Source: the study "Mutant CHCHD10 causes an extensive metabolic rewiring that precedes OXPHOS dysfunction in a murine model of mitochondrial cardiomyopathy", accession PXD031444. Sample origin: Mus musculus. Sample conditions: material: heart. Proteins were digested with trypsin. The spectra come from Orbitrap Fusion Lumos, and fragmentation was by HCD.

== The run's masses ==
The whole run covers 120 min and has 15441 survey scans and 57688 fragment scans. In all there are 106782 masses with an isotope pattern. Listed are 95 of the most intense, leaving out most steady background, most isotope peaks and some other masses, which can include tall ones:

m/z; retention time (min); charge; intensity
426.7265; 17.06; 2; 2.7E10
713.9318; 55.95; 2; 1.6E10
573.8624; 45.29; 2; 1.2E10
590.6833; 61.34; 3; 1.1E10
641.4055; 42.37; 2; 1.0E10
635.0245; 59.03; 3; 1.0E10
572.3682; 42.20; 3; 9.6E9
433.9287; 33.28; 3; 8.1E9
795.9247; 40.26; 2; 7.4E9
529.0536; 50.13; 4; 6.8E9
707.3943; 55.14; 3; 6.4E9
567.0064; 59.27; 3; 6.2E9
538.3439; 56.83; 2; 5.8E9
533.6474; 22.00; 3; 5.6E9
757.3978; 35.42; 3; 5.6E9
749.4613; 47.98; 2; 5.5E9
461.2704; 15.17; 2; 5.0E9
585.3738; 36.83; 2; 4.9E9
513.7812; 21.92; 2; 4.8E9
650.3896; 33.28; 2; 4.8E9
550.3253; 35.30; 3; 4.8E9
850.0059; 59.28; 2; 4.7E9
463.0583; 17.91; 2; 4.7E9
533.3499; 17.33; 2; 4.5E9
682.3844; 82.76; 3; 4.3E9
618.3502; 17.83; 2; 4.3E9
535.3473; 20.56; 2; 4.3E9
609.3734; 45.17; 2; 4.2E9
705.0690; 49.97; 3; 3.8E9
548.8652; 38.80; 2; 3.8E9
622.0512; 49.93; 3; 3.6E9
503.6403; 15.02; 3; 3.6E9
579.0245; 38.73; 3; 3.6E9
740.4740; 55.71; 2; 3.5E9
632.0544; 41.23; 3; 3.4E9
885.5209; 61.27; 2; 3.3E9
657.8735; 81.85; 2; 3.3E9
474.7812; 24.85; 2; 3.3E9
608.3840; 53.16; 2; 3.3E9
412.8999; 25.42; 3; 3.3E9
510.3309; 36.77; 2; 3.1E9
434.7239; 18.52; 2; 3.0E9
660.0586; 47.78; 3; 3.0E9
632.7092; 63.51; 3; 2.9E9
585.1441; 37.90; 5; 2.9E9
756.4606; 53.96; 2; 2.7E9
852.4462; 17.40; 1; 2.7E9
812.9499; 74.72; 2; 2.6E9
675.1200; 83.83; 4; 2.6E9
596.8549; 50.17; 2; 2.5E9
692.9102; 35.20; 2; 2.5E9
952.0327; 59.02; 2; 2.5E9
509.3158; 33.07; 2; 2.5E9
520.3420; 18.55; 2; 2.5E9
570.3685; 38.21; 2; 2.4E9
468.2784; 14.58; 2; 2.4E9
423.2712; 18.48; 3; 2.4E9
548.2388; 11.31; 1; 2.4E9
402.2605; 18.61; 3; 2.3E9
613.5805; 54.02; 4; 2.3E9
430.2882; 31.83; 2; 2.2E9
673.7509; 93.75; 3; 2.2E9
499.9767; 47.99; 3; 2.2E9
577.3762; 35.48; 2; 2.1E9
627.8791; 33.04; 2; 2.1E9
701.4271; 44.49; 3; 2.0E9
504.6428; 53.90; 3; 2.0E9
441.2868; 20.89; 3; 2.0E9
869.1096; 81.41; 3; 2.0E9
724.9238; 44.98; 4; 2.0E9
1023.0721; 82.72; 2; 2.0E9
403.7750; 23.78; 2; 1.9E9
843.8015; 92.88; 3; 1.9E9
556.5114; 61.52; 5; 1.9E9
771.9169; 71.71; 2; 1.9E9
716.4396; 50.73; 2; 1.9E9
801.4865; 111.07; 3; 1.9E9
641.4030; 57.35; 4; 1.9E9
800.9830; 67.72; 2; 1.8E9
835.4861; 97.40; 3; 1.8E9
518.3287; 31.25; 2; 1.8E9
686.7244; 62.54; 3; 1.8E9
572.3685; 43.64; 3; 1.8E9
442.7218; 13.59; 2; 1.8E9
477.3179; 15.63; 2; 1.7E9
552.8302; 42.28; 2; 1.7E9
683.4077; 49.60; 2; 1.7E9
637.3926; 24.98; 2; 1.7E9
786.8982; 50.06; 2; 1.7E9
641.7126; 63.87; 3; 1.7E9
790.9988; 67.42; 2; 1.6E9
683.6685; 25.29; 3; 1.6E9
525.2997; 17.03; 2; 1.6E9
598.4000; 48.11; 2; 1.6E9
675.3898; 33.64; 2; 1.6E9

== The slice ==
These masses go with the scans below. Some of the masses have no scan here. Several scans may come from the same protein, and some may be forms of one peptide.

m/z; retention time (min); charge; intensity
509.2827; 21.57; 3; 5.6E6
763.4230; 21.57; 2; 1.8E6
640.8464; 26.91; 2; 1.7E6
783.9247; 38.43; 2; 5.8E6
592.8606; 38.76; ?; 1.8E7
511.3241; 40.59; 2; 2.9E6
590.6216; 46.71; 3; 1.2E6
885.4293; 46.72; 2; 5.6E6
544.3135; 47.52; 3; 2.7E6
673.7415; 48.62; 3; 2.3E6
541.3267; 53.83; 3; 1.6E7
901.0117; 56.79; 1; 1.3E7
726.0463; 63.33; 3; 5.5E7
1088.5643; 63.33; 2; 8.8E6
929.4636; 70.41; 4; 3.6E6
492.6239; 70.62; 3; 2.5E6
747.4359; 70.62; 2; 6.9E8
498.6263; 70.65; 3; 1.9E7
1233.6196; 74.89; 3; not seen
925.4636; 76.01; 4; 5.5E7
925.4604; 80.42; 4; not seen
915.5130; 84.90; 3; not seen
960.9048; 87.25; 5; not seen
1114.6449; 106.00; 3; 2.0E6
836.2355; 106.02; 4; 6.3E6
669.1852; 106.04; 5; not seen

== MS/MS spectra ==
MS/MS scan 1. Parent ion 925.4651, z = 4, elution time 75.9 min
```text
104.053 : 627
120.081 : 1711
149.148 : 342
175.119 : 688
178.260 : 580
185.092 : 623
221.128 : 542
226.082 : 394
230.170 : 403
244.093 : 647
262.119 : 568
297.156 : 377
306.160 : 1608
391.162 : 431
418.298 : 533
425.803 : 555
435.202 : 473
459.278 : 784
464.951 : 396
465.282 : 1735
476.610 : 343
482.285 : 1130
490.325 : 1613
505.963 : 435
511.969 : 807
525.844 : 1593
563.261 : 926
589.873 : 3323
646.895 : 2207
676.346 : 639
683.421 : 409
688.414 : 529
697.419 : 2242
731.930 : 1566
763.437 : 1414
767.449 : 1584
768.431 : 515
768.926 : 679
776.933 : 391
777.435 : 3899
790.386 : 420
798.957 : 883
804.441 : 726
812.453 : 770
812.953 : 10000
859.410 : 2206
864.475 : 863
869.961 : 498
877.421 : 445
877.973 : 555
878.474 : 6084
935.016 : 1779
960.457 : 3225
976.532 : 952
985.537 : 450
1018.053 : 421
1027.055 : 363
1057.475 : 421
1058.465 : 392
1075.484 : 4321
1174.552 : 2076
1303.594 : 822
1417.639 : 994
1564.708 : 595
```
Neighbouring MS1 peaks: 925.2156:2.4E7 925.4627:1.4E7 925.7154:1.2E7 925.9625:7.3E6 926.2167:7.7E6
Top candidate: (tmtpro)-LK(tmtpro)EAQNTC(cam)AMLTTFNEVDM(ox)SNIQEMR
Posterior probability: 0.99
Other possibilities: none close
Ion assignments: 104.053 immonium M; 120.081 immonium F; 175.119 y1; 226.082 int(NE-18); 244.093 int(NE); 262.119 int(FN); 306.160 y2; 391.162 int(FNE); 418.298 b1; 425.803 b2^2; 435.202 y3; 490.325 b3^2; 525.844 b4^2; 563.261 y4; 589.873 b5^2; 646.895 b6^2; 676.346 y5; 688.414 b7-18^2; 697.419 b7^2; 768.431 b8-18^2; 768.926 b8-17^2; 777.435 b8^2; 790.386 y6; 804.441 b9-17^2; 812.953 b9^2; 859.410 y7-18; 869.961 b10-17^2; 877.421 y7; 878.474 b10^2; 935.016 b11^2; 960.457 y8-64; 976.532 b12-18^2; 985.537 b12^2; 1027.055 b13-18^2; 1075.484 y9-64; 1174.552 y10-64; 1303.594 y11-64; 1417.639 y12-64; 1564.708 y13-64

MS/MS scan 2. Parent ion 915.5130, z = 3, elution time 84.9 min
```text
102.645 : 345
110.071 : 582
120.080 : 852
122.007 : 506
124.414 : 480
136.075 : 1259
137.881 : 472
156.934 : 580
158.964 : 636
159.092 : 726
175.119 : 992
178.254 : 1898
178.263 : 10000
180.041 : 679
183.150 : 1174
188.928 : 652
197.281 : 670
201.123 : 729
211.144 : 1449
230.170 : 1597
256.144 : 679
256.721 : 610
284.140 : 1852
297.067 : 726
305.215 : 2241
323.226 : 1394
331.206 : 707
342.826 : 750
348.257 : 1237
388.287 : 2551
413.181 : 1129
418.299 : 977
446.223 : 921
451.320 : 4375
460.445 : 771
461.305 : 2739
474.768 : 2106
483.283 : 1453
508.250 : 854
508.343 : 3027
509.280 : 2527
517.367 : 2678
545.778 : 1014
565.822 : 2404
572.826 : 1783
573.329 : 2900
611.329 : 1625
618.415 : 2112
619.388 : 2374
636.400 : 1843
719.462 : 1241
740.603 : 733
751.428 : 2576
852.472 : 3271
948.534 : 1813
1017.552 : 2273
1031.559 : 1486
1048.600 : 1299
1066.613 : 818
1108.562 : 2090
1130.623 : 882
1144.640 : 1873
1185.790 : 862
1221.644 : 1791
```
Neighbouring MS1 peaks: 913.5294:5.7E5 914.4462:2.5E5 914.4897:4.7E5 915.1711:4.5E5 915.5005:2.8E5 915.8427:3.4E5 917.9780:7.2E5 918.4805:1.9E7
Top candidate: (tmtpro)-LVTTNDC(cam)ILSSAVTLTN(deam)GAGK(tmtpro)
Posterior probability: 0.90
Other possibilities: none close
Ion assignments: 305.215 intact tag; 418.299 b1; 451.320 y1; 474.768 y7-17^2; 483.283 y7^2; 508.343 y2; 517.367 b2; 618.415 b3; 636.400 y4; 719.462 b4; 751.428 y5; 852.472 y6; 948.534 b6; 1048.600 y8-18; 1066.613 y8; 1108.562 b7; 1221.644 b8

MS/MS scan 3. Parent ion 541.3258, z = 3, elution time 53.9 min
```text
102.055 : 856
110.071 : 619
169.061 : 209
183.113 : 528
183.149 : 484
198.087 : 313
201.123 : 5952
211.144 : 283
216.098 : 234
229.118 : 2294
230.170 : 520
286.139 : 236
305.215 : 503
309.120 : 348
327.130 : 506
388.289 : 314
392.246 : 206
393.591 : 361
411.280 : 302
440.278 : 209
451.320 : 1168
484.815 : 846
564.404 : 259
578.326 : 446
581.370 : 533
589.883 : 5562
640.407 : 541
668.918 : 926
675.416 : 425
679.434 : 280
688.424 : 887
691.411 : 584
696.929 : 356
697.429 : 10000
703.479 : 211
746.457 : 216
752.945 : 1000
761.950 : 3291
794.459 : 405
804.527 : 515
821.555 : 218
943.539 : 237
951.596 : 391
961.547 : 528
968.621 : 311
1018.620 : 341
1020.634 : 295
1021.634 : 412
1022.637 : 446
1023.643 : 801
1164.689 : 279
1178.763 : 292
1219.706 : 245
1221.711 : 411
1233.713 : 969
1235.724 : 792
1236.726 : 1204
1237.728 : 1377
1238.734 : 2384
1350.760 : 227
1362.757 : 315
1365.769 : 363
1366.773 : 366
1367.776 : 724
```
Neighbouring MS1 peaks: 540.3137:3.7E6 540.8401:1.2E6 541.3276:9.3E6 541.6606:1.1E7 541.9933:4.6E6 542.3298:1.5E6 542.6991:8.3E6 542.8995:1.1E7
Top candidate: VEGGTPLFTLRK(tmtpro)
Posterior probability: 0.98
Other possibilities: none close
Ion assignments: 102.055 immonium E; 183.149 int(PL-28); 198.087 int(GGT-18); 201.123 a2; 211.144 int(PL); 216.098 int(GGT); 229.118 b2; 286.139 b3; 305.215 intact tag; 411.280 y4^2; 451.320 y1; 484.815 y5^2; 581.370 y7-17^2; 589.883 y7^2; 640.407 y8^2; 668.918 y9^2; 688.424 y10-18^2; 697.429 y10^2; 703.479 y3-17; 752.945 y11-18^2; 761.950 y11^2; 804.527 y4-17; 821.555 y4; 951.596 y5-17; 968.621 y5; 1178.763 y7

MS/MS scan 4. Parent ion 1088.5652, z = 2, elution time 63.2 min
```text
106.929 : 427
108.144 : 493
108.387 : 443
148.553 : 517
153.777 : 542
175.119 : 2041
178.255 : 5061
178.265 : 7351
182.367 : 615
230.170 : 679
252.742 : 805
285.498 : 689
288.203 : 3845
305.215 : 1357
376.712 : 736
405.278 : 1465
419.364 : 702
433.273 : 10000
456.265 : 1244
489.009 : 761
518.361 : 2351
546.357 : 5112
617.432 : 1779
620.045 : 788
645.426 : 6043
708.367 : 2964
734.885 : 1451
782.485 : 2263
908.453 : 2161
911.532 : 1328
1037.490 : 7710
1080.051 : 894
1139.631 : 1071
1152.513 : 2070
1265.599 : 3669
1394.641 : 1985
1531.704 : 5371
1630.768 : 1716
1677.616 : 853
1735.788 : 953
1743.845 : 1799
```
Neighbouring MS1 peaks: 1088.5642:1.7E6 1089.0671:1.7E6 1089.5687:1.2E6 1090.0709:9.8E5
Top candidate: (tmtpro)-QLVHELDEAEYQEIR
Posterior probability: 0.99
Other possibilities: none close
Ion assignments: 175.119 y1; 288.203 y2; 305.215 intact tag; 405.278 a1; 433.273 b1; 518.361 a2; 546.357 b2; 617.432 a3; 645.426 b3; 708.367 y5; 734.885 b10^2; 782.485 b4; 908.453 y7; 911.532 b5; 1037.490 y8; 1080.051 prec-17^2; 1139.631 b7; 1152.513 y9; 1265.599 y10; 1394.641 y11; 1531.704 y12; 1630.768 y13; 1743.845 y14

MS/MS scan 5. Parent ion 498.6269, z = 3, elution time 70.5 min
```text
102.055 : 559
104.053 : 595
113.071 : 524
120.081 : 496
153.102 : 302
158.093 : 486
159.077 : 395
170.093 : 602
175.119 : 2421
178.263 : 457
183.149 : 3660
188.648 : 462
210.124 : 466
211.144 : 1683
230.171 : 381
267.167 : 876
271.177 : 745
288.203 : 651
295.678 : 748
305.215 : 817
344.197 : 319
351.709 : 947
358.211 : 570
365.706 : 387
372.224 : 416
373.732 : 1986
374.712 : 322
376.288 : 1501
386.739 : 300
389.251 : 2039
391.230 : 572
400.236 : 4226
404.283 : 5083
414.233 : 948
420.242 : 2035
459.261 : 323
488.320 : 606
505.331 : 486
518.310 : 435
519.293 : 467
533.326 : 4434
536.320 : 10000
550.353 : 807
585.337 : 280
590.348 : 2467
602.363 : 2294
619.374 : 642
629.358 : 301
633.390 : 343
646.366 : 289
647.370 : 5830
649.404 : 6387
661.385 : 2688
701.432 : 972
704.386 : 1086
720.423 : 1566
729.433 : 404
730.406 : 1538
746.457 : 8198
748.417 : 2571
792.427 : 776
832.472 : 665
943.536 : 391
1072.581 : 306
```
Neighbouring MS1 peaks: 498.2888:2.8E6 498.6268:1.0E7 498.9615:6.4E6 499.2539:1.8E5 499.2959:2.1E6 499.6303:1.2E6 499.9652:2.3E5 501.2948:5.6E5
Top candidate: (tmtpro)-VEGGTPLFTLR
Posterior probability: 0.99
Other possibilities: none close
Ion assignments: 102.055 immonium E; 120.081 immonium F; 158.093 y1-17; 159.077 int(GT); 175.119 y1; 183.149 int(PL-28); 211.144 int(PL); 271.177 y2-17; 288.203 y2; 305.215 intact tag; 358.211 int(PLF); 372.224 y3-17; 373.732 y6^2; 376.288 a1; 389.251 y3; 404.283 b1; 459.261 int(TPLF); 505.331 a2; 518.310 y4-18; 519.293 y4-17; 533.326 b2; 536.320 y4; 590.348 b3; 619.374 a4; 629.358 b4-18; 647.370 b4; 649.404 y5; 720.423 a5; 729.433 y6-17; 730.406 b5-18; 746.457 y6; 748.417 b5; 943.536 y9-18; 1072.581 y10-18

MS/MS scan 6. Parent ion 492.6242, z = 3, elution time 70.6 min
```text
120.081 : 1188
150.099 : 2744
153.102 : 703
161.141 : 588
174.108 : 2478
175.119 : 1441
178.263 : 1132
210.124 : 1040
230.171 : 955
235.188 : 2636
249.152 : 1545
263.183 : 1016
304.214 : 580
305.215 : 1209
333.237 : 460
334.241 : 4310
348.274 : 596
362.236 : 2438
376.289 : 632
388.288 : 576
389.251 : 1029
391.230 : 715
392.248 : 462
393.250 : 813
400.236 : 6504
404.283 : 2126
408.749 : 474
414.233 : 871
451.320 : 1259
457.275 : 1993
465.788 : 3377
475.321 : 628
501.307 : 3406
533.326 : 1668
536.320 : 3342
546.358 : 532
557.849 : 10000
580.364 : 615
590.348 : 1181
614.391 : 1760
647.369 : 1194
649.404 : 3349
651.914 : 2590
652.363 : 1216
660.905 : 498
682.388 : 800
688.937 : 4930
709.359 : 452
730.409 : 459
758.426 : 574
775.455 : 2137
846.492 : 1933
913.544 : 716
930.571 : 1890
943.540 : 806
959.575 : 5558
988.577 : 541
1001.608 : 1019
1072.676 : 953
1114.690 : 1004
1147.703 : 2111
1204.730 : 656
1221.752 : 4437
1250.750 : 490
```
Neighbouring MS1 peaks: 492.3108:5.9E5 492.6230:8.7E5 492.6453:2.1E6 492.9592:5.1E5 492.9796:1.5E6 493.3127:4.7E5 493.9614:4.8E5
Compared with scan 5, the neutral mass is about 18.01 Da lighter. Shared peaks include scan 5's b1, b2, b3, b4, y1, y3, y4 and y5. Moved by the same mass: scan 5's b5 to 730.409.
Top candidate: (tmtpro)-VEGGT(-h2o)PLFTLR
Posterior probability: 0.90
Other possibilities: none close
Ion assignments: 120.081 immonium F; 175.119 y1; 305.215 intact tag; 376.289 a1; 389.251 y3; 404.283 b1; 533.326 b2; 536.320 y4; 590.348 b3; 647.369 b4; 649.404 y5; 730.409 b5; 943.540 y9

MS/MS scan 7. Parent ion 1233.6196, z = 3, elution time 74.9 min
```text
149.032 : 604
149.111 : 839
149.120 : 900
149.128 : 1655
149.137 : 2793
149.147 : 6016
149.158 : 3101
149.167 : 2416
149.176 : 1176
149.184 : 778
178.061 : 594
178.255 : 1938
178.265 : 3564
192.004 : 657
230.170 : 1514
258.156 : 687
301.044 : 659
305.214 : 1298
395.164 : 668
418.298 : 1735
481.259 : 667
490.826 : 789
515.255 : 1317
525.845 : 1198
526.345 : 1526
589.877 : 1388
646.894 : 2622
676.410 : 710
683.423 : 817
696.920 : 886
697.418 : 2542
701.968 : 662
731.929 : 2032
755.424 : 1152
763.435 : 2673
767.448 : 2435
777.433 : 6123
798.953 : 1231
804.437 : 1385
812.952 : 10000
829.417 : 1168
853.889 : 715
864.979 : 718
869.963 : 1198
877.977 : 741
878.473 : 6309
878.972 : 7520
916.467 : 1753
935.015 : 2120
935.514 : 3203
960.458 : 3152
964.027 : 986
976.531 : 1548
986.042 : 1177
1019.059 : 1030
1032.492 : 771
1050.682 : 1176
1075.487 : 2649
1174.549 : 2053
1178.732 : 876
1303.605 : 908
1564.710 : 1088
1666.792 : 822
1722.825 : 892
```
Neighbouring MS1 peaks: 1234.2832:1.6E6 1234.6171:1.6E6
Top candidate: (tmtpro)-LK(tmtpro)EAQNTC(cam)AMLTTFNEVDM(ox)SNIQEMR
Posterior probability: 0.50
Other possibilities: (tmtpro)-LK(tmtpro)EAQNTC(cam)AMLTTFNEVDMSNIQEM(ox)R - 0.40
Ion assignments (first sequence): 305.214 intact tag; 418.298 b1; 525.845 b4^2; 526.345 b4^2 iso1; 589.877 b5^2; 646.894 b6^2; 697.418 b7^2; 777.433 b8^2; 804.437 b9-17^2; 812.952 b9^2; 869.963 b10-17^2; 878.473 b10^2; 878.972 b10^2 iso1; 935.015 b11^2; 935.514 b11^2 iso1; 960.458 y8-64; 976.531 b12-18^2; 1050.682 b4; 1075.487 y9-64; 1174.549 y10-64; 1178.732 b5; 1564.710 y13-64

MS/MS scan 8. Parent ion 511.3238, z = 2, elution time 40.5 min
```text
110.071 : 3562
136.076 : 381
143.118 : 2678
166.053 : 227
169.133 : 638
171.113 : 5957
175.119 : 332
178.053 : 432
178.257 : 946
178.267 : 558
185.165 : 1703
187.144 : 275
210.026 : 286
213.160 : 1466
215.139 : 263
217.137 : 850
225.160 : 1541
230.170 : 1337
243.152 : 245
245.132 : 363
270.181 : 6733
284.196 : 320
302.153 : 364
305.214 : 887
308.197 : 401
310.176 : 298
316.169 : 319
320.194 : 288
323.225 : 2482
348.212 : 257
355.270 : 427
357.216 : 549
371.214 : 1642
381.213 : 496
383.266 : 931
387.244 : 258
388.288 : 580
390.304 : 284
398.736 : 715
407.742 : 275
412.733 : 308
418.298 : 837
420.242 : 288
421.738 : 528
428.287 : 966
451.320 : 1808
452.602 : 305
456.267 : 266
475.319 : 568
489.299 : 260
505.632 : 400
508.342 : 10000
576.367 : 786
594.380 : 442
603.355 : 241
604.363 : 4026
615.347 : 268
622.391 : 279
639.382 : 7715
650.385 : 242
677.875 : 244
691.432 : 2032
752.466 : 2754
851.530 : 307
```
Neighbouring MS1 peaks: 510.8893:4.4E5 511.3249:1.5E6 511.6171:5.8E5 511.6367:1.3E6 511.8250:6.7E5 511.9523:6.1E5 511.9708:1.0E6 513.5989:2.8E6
Top candidate: AVVLMGK(tmtpro)
Posterior probability: 0.95
Other possibilities: none close
Ion assignments: 143.118 a2; 171.113 b2; 185.165 int(VL-28); 213.160 int(VL); 217.137 int(LM-28); 245.132 int(LM); 270.181 b3; 302.153 int(LMG); 305.214 intact tag; 355.270 a4; 383.266 b4; 451.320 y1; 508.342 y2; 639.382 y3; 752.466 y4; 851.530 y5

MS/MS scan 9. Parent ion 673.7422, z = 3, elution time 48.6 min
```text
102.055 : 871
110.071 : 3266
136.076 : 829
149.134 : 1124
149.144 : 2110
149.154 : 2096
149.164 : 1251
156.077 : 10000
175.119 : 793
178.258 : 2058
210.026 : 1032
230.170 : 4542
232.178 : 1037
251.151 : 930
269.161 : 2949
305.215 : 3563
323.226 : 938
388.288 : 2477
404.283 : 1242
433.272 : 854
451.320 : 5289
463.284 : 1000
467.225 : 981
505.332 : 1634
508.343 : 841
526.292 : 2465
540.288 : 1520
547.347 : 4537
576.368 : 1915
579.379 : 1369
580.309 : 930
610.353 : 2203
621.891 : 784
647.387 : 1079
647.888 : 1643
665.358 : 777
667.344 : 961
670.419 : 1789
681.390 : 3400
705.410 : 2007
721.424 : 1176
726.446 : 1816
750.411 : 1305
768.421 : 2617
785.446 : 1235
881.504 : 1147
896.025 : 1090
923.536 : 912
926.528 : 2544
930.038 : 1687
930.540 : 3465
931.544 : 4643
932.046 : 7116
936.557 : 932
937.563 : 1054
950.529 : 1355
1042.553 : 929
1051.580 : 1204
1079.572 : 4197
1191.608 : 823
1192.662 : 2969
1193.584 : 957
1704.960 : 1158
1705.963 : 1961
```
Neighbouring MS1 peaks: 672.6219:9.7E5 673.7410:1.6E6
Top candidate: (tmtpro)-QK(tmtpro)LDAEFQK(tmtpro)
Posterior probability: 0.90
Other possibilities: none close
Ion assignments: 102.055 immonium E; 305.215 intact tag; 433.272 b1; 451.320 y1; 547.347 b4^2; 579.379 y2; 647.387 b6^2; 647.888 b6^2 iso1; 726.446 y3; 926.528 y5

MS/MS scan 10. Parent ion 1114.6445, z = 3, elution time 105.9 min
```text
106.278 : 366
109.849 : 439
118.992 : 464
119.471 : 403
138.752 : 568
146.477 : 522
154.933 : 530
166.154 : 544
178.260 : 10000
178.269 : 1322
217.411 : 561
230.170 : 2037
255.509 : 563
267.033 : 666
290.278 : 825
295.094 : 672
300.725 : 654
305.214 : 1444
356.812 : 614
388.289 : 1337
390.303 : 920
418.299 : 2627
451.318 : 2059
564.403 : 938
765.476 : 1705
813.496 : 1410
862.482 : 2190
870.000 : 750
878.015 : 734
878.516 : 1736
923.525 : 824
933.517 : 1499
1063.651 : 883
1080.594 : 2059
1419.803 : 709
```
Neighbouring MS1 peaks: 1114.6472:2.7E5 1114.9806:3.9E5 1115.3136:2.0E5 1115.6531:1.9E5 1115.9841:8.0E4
Top candidate: (tmtpro)-ISELDAFLK(tmtpro)EPALNEANLSNLK(tmtpro)
Posterior probability: 0.99
Other possibilities: none close
Ion assignments: 305.214 intact tag; 390.303 a1; 418.299 b1; 451.318 y1; 564.403 y2; 765.476 y4; 813.496 b9^2; 862.482 b5; 878.015 b10^2; 933.517 b6; 1063.651 y7; 1080.594 b7; 1419.803 y10

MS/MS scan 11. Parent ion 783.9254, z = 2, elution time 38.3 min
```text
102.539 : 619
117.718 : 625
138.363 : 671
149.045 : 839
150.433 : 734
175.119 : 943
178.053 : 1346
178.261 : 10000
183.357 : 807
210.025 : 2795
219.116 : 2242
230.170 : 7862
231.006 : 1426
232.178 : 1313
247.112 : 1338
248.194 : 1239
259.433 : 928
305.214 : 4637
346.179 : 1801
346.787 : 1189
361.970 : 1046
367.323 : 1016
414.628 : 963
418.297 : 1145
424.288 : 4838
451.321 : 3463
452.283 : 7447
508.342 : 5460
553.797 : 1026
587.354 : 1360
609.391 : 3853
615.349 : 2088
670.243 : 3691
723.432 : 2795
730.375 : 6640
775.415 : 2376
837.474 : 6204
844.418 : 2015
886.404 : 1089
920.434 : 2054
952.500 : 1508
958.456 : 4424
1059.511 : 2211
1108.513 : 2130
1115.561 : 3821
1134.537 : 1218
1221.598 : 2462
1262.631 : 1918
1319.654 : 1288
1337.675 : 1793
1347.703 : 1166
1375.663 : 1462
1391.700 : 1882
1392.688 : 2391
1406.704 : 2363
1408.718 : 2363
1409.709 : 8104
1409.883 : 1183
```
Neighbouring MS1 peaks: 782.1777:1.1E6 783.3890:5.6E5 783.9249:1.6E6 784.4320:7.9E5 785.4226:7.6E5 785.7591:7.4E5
Top candidate: (tmtpro)-FYDNNTGK(tmtpro)
Posterior probability: 0.99
Other possibilities: none close
Ion assignments: 305.214 intact tag; 424.288 a1; 451.321 y1; 452.283 b1; 508.342 y2; 587.354 a2; 609.391 y3; 615.349 b2; 723.432 y4; 730.375 b3; 775.415 prec-17^2; 837.474 y5; 844.418 b4; 952.500 y6; 958.456 b5; 1059.511 b6; 1115.561 y7

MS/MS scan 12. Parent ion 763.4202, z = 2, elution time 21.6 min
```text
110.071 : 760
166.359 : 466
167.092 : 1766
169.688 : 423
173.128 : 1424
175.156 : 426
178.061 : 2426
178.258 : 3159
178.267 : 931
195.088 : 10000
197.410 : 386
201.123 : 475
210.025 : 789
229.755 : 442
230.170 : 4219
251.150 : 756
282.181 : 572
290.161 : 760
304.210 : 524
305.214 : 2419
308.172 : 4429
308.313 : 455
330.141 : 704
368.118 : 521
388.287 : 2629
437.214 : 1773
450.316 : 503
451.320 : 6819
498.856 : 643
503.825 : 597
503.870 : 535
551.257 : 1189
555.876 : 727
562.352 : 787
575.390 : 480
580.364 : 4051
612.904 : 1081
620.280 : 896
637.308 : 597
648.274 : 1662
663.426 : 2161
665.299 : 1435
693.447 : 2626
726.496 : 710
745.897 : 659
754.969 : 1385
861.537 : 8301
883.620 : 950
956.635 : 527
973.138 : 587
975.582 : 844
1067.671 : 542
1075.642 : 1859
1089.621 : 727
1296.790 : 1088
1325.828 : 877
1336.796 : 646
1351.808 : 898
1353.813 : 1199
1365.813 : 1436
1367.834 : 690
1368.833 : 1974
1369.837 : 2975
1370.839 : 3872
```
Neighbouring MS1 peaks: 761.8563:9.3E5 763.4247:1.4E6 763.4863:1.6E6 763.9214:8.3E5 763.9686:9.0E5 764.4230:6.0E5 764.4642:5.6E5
Top candidate: GHLENNPALEK(tmtpro)
Posterior probability: 0.99
Other possibilities: none close
Ion assignments: 110.071 immonium H; 167.092 a2; 195.088 b2; 251.150 int(HL); 282.181 int(PAL); 290.161 b3-18; 305.214 intact tag; 308.172 b3; 437.214 b4; 451.320 y1; 551.257 b5; 562.352 y2-18; 580.364 y2; 637.308 a6; 648.274 b6-17; 665.299 b6; 693.447 y3; 861.537 y5; 975.582 y6; 1089.621 y7

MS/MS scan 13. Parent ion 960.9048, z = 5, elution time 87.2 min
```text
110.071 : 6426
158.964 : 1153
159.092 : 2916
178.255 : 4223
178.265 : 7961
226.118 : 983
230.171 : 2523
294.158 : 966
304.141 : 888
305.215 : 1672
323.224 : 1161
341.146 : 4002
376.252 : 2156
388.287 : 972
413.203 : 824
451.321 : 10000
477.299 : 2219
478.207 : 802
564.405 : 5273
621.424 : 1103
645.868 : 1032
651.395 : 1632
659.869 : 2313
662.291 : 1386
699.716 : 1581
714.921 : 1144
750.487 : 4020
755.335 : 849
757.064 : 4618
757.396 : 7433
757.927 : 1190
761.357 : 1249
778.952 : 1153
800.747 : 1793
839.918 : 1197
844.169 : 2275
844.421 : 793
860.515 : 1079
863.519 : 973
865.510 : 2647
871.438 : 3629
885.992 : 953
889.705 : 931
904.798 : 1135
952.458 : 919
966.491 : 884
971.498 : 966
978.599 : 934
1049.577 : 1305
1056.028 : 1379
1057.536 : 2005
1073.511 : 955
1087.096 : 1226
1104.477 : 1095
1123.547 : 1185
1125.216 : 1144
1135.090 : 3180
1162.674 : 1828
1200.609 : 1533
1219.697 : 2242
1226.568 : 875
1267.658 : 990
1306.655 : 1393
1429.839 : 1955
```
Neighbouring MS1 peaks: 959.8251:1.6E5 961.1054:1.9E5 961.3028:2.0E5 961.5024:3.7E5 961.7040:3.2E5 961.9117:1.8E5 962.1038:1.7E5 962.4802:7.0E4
Top candidate: no peptide assigned

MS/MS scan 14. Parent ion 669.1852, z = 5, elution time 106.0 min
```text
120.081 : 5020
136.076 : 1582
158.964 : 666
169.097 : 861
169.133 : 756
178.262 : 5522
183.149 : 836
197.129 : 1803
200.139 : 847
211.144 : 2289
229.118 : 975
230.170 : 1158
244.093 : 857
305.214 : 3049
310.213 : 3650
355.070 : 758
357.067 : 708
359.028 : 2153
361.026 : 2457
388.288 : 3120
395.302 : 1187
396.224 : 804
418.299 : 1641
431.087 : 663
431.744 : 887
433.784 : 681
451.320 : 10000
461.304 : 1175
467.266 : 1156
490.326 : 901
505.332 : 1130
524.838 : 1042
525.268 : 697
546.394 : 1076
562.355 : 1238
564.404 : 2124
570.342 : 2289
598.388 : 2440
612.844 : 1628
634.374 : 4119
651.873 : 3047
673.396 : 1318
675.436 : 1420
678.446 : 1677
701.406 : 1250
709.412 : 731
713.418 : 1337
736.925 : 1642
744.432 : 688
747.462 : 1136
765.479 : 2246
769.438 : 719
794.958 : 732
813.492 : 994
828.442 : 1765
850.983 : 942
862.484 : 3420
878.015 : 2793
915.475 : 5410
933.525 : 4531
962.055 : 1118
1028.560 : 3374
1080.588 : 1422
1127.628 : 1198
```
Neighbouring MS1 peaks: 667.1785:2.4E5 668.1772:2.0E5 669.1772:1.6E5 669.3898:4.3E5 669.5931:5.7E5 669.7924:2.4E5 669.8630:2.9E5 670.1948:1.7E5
Same neutral mass as scan 10, at another charge and at about the same time. The peaks in common include scan 10's b5, b6, b7, b9^2, b10^2, y1, y2 and y4.
Top candidate: (tmtpro)-ISELDAFLK(tmtpro)EPALNEANLSNLK(tmtpro)
Posterior probability: 0.90
Other possibilities: none close
Ion assignments: 120.081 immonium F; 305.214 intact tag; 396.224 int(PALN); 418.299 b1; 451.320 y1; 505.332 b2; 525.268 int(PALNE); 546.394 y2-18; 564.404 y2; 634.374 b3; 675.436 int(LK(tmtpro)E); 678.446 y3; 701.406 y10-18^2; 736.925 y11-18^2; 747.462 b4; 765.479 y4; 813.492 b9^2; 862.484 b5; 878.015 b10^2; 933.525 b6; 962.055 b12^2; 1080.588 b7

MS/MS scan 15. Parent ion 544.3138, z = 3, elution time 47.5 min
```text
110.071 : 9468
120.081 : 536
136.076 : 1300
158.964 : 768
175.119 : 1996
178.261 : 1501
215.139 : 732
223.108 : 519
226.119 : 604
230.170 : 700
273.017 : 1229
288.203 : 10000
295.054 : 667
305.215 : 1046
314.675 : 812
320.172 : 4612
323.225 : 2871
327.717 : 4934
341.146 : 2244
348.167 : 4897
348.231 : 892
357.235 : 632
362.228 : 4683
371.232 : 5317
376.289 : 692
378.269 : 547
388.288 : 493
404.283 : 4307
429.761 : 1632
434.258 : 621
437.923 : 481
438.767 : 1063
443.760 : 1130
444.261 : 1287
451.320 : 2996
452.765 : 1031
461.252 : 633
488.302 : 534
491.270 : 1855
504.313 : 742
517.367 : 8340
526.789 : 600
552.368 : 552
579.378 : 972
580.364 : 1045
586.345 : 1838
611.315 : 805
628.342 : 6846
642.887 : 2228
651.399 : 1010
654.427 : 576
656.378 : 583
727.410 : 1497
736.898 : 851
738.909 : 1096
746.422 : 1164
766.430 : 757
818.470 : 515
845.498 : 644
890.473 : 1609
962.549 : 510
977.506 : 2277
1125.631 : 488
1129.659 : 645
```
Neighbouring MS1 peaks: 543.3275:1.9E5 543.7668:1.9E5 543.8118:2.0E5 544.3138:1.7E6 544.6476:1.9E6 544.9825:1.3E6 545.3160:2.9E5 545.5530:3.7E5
Top candidate: (tmtpro)-VLHSYVPQDIR
Posterior probability: 0.99
Other possibilities: none close
Ion assignments: 110.071 immonium H; 136.076 immonium Y; 175.119 y1; 226.119 int(PQ); 288.203 y2; 305.215 intact tag; 314.675 y5^2; 327.717 b3^2; 341.146 int(PQD); 362.228 b4-18^2; 371.232 b4^2; 376.289 a1; 404.283 b1; 443.760 b5-18^2; 452.765 b5^2; 517.367 b2; 611.315 y5-17; 628.342 y5; 654.427 b3; 727.410 y6; 890.473 y7; 977.506 y8

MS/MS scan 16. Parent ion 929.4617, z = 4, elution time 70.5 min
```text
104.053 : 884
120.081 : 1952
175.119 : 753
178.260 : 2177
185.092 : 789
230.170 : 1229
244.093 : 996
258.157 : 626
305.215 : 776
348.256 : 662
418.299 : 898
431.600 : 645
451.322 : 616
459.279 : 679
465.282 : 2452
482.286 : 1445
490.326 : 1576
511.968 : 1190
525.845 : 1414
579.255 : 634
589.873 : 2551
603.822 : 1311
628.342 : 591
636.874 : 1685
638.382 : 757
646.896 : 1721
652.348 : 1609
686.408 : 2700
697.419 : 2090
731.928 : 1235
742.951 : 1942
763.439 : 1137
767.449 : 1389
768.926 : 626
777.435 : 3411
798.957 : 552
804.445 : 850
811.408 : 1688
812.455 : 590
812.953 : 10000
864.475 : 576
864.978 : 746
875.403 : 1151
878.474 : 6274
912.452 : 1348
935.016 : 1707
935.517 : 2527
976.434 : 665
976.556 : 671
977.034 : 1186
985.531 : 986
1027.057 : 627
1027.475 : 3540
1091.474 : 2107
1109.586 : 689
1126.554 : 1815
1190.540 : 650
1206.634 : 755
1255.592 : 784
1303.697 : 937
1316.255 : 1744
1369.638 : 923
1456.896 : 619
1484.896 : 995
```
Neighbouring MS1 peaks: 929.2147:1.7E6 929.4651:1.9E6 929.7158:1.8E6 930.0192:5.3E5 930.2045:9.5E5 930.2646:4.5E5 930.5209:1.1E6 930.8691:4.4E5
Compared with scan 1, the neutral mass is about 15.99 Da heavier. Recurring here: scan 1's b6^2, b7^2, b8^2, b9^2, b10^2, b11^2, b12^2 and y1. Shifted by that mass: scan 1's y4 to 579.255.
Top candidate: (tmtpro)-LK(tmtpro)EAQNTC(cam)AMLTTFNEVDM(ox)SNIQEM(ox)R
Posterior probability: 0.99
Other possibilities: none close
Ion assignments: 104.053 immonium M; 120.081 immonium F; 175.119 y1; 244.093 int(NE); 258.157 y2-64; 305.215 intact tag; 418.299 b1; 490.326 b3^2; 525.845 b4^2; 579.255 y4; 589.873 b5^2; 628.342 y5-64; 638.382 b6-17^2; 646.896 b6^2; 697.419 b7^2; 768.926 b8-17^2; 777.435 b8^2; 804.445 b9-17^2; 812.953 b9^2; 875.403 y7-18; 878.474 b10^2; 935.016 b11^2; 935.517 b11^2 iso1; 977.034 b12-17^2; 985.531 b12^2; 1027.057 b13-18^2; 1091.474 y9-64

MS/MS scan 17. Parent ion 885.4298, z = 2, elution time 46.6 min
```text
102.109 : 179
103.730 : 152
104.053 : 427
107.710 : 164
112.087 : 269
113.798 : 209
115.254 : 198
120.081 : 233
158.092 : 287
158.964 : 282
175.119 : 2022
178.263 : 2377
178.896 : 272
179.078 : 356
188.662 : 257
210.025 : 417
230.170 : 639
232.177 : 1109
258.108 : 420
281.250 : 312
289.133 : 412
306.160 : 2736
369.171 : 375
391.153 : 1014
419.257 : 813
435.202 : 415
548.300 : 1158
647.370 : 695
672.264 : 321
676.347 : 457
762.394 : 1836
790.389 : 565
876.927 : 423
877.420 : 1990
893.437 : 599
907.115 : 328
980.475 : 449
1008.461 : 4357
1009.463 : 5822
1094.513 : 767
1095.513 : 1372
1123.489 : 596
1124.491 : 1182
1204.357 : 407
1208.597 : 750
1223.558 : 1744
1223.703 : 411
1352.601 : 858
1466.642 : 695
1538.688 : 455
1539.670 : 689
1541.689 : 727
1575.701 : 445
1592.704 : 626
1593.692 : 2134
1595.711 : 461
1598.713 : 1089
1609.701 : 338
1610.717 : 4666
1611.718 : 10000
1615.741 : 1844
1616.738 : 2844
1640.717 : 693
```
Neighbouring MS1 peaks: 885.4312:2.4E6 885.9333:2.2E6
Against scan 1, the neutral mass is about 1928.99 Da lighter. The peaks in common include that scan's y1, y2, y3, y5, y6 and y7.
Top candidate: (tmtpro)-NEVDMSNIQEMR
Posterior probability: 0.99
Other possibilities: none close
Ion assignments: 104.053 immonium M; 112.087 immonium R-17; 158.092 y1-17; 175.119 y1; 289.133 y2-17; 306.160 y2; 419.257 b1; 435.202 y3; 548.300 b2; 647.370 b3; 676.347 y5; 762.394 b4; 790.389 y6; 877.420 y7; 893.437 b5; 980.475 b6; 1008.461 y8; 1094.513 b7; 1123.489 y9

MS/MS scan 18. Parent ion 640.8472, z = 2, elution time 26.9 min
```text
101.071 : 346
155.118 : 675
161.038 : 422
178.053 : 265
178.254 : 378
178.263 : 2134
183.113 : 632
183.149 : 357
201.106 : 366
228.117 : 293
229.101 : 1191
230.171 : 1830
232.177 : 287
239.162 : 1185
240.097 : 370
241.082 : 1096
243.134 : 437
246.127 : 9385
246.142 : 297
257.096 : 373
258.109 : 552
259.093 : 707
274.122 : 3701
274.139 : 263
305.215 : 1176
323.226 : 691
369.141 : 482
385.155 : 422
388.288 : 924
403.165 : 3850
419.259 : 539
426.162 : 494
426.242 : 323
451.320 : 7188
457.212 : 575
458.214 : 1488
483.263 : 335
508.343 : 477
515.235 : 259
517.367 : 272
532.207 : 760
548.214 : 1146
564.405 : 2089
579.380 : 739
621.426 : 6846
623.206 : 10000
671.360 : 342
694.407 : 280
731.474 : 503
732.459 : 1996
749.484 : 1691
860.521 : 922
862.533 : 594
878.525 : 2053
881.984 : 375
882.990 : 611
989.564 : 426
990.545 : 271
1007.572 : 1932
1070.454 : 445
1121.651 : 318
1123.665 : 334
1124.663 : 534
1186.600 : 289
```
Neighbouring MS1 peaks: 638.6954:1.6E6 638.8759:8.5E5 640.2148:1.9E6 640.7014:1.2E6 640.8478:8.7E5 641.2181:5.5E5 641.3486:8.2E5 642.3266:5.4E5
Top candidate: (ac)-MASAEQLGK(tmtpro)
Posterior probability: 0.50
Other possibilities: (ac)-MASAELQGK(tmtpro) - 0.05
Ion assignments (first sequence): 101.071 immonium Q; 305.215 intact tag; 385.155 b4-18; 403.165 b4; 451.320 y1; 508.343 y2; 532.207 b5; 621.426 y3; 731.474 y4-18; 732.459 y4-17; 749.484 y4; 860.521 y5-18; 878.525 y5

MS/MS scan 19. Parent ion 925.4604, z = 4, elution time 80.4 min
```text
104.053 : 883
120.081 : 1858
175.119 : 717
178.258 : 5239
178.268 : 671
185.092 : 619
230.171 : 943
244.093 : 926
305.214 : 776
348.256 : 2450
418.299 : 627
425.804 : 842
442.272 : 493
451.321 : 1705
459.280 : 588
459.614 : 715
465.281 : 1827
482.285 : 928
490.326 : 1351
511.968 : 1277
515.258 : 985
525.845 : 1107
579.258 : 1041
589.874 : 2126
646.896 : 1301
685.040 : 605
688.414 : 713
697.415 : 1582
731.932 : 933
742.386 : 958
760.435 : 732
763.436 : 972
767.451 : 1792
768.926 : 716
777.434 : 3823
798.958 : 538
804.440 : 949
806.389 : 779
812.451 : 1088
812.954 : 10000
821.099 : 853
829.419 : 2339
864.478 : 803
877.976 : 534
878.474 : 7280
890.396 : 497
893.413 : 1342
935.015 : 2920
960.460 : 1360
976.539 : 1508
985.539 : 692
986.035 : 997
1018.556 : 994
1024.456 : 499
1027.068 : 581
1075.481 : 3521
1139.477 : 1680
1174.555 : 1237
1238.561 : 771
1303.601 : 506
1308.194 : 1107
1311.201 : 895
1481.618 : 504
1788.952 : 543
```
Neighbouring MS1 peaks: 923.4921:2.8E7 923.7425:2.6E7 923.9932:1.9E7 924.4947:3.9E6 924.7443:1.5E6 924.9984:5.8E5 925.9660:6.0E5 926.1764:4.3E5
Same precursor as scan 1, but 4 min later. A modification may sit on another residue here, which would move the fragments between the two sites. Recurring here: that scan's b6^2, b7^2, b8^2, b9^2, b10^2, b11^2, b12^2 and y1.
Top candidate: (tmtpro)-LK(tmtpro)EAQNTC(cam)AMLTTFNEVDMSNIQEM(ox)R
Posterior probability: 0.99
Other possibilities: none close
Ion assignments: 104.053 immonium M; 120.081 immonium F; 175.119 y1; 244.093 int(NE); 305.214 intact tag; 418.299 b1; 425.804 b2^2; 490.326 b3^2; 515.258 y4-64; 525.845 b4^2; 579.258 y4; 589.874 b5^2; 646.896 b6^2; 688.414 b7-18^2; 697.415 b7^2; 742.386 y6-64; 768.926 b8-17^2; 777.434 b8^2; 804.440 b9-17^2; 806.389 y6; 812.954 b9^2; 829.419 y7-64; 878.474 b10^2; 893.413 y7; 935.015 b11^2; 960.460 y8-64; 976.539 b12-18^2; 985.539 b12^2; 986.035 b12^2 iso1; 1024.456 y8; 1075.481 y9-64; 1139.477 y9; 1174.555 y10-64; 1238.561 y10; 1303.601 y11-64

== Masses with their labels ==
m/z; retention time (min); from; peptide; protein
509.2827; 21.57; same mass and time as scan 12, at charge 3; GHLENNPALEK(tmtpro); Rplp0
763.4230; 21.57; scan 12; GHLENNPALEK(tmtpro); Rplp0
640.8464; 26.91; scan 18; (ac)-MASAEQLGK(tmtpro) (only a guess); -
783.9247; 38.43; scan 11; (tmtpro)-FYDNNTGK(tmtpro); Strn
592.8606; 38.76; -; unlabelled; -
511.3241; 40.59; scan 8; AVVLMGK(tmtpro); Rplp0
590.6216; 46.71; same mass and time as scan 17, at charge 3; (tmtpro)-NEVDMSNIQEMR; Dlst
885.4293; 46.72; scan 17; (tmtpro)-NEVDMSNIQEMR; Dlst
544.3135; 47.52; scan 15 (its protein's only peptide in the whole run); (tmtpro)-VLHSYVPQDIR; Nsun4 (rests on one peptide)
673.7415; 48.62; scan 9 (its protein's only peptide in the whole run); (tmtpro)-QK(tmtpro)LDAEFQK(tmtpro); Prkrip1 (rests on one peptide)
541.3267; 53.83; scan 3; VEGGTPLFTLRK(tmtpro); Dlst
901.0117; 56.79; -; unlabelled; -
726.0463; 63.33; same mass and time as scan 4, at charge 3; (tmtpro)-QLVHELDEAEYQEIR; Psme1
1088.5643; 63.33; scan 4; (tmtpro)-QLVHELDEAEYQEIR; Psme1
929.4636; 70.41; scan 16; (tmtpro)-LK(tmtpro)EAQNTC(cam)AMLTTFNEVDM(ox)SNIQEM(ox)R; Dlst
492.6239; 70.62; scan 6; (tmtpro)-VEGGT(-h2o)PLFTLR; Dlst
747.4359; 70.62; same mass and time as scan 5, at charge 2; (tmtpro)-VEGGTPLFTLR; Dlst
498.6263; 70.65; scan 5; (tmtpro)-VEGGTPLFTLR; Dlst
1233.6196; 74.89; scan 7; (tmtpro)-LK(tmtpro)EAQNTC(cam)AMLTTFNEVDM(ox)SNIQEMR (site uncertain); Dlst
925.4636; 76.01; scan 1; (tmtpro)-LK(tmtpro)EAQNTC(cam)AMLTTFNEVDM(ox)SNIQEMR; Dlst
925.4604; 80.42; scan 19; (tmtpro)-LK(tmtpro)EAQNTC(cam)AMLTTFNEVDMSNIQEM(ox)R; Dlst
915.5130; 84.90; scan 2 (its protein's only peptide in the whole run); (tmtpro)-LVTTNDC(cam)ILSSAVTLTN(deam)GAGK(tmtpro); Ppp1r21 (rests on one peptide)
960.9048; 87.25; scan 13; unlabelled; -
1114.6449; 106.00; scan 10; (tmtpro)-ISELDAFLK(tmtpro)EPALNEANLSNLK(tmtpro); Psme1
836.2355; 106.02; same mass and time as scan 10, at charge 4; (tmtpro)-ISELDAFLK(tmtpro)EPALNEANLSNLK(tmtpro); Psme1
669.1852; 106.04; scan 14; (tmtpro)-ISELDAFLK(tmtpro)EPALNEANLSNLK(tmtpro); Psme1

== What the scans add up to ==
- Scans 1, 3, 5, 6, 7, 16, 17 and 19: 4 peptides of Dihydrolipoyllysine-residue succinyltransferase component of 2-oxoglutarate dehydrogenase complex, mitochondrial (Dlst, Q9D2G2). These scans cover residues 135-146 and 239-264 of its 454 residues.
- Scans 4, 10 and 14: 2 peptides of Proteasome activator complex subunit 1 (Psme1, P97371). These scans cover residues 37-58 and 199-213 of its 249 residues.
- Scans 8 and 12: 2 peptides of Large ribosomal subunit protein uL10 (Rplp0, P14869). These scans cover residues 51-57 and 67-77 of its 317 residues.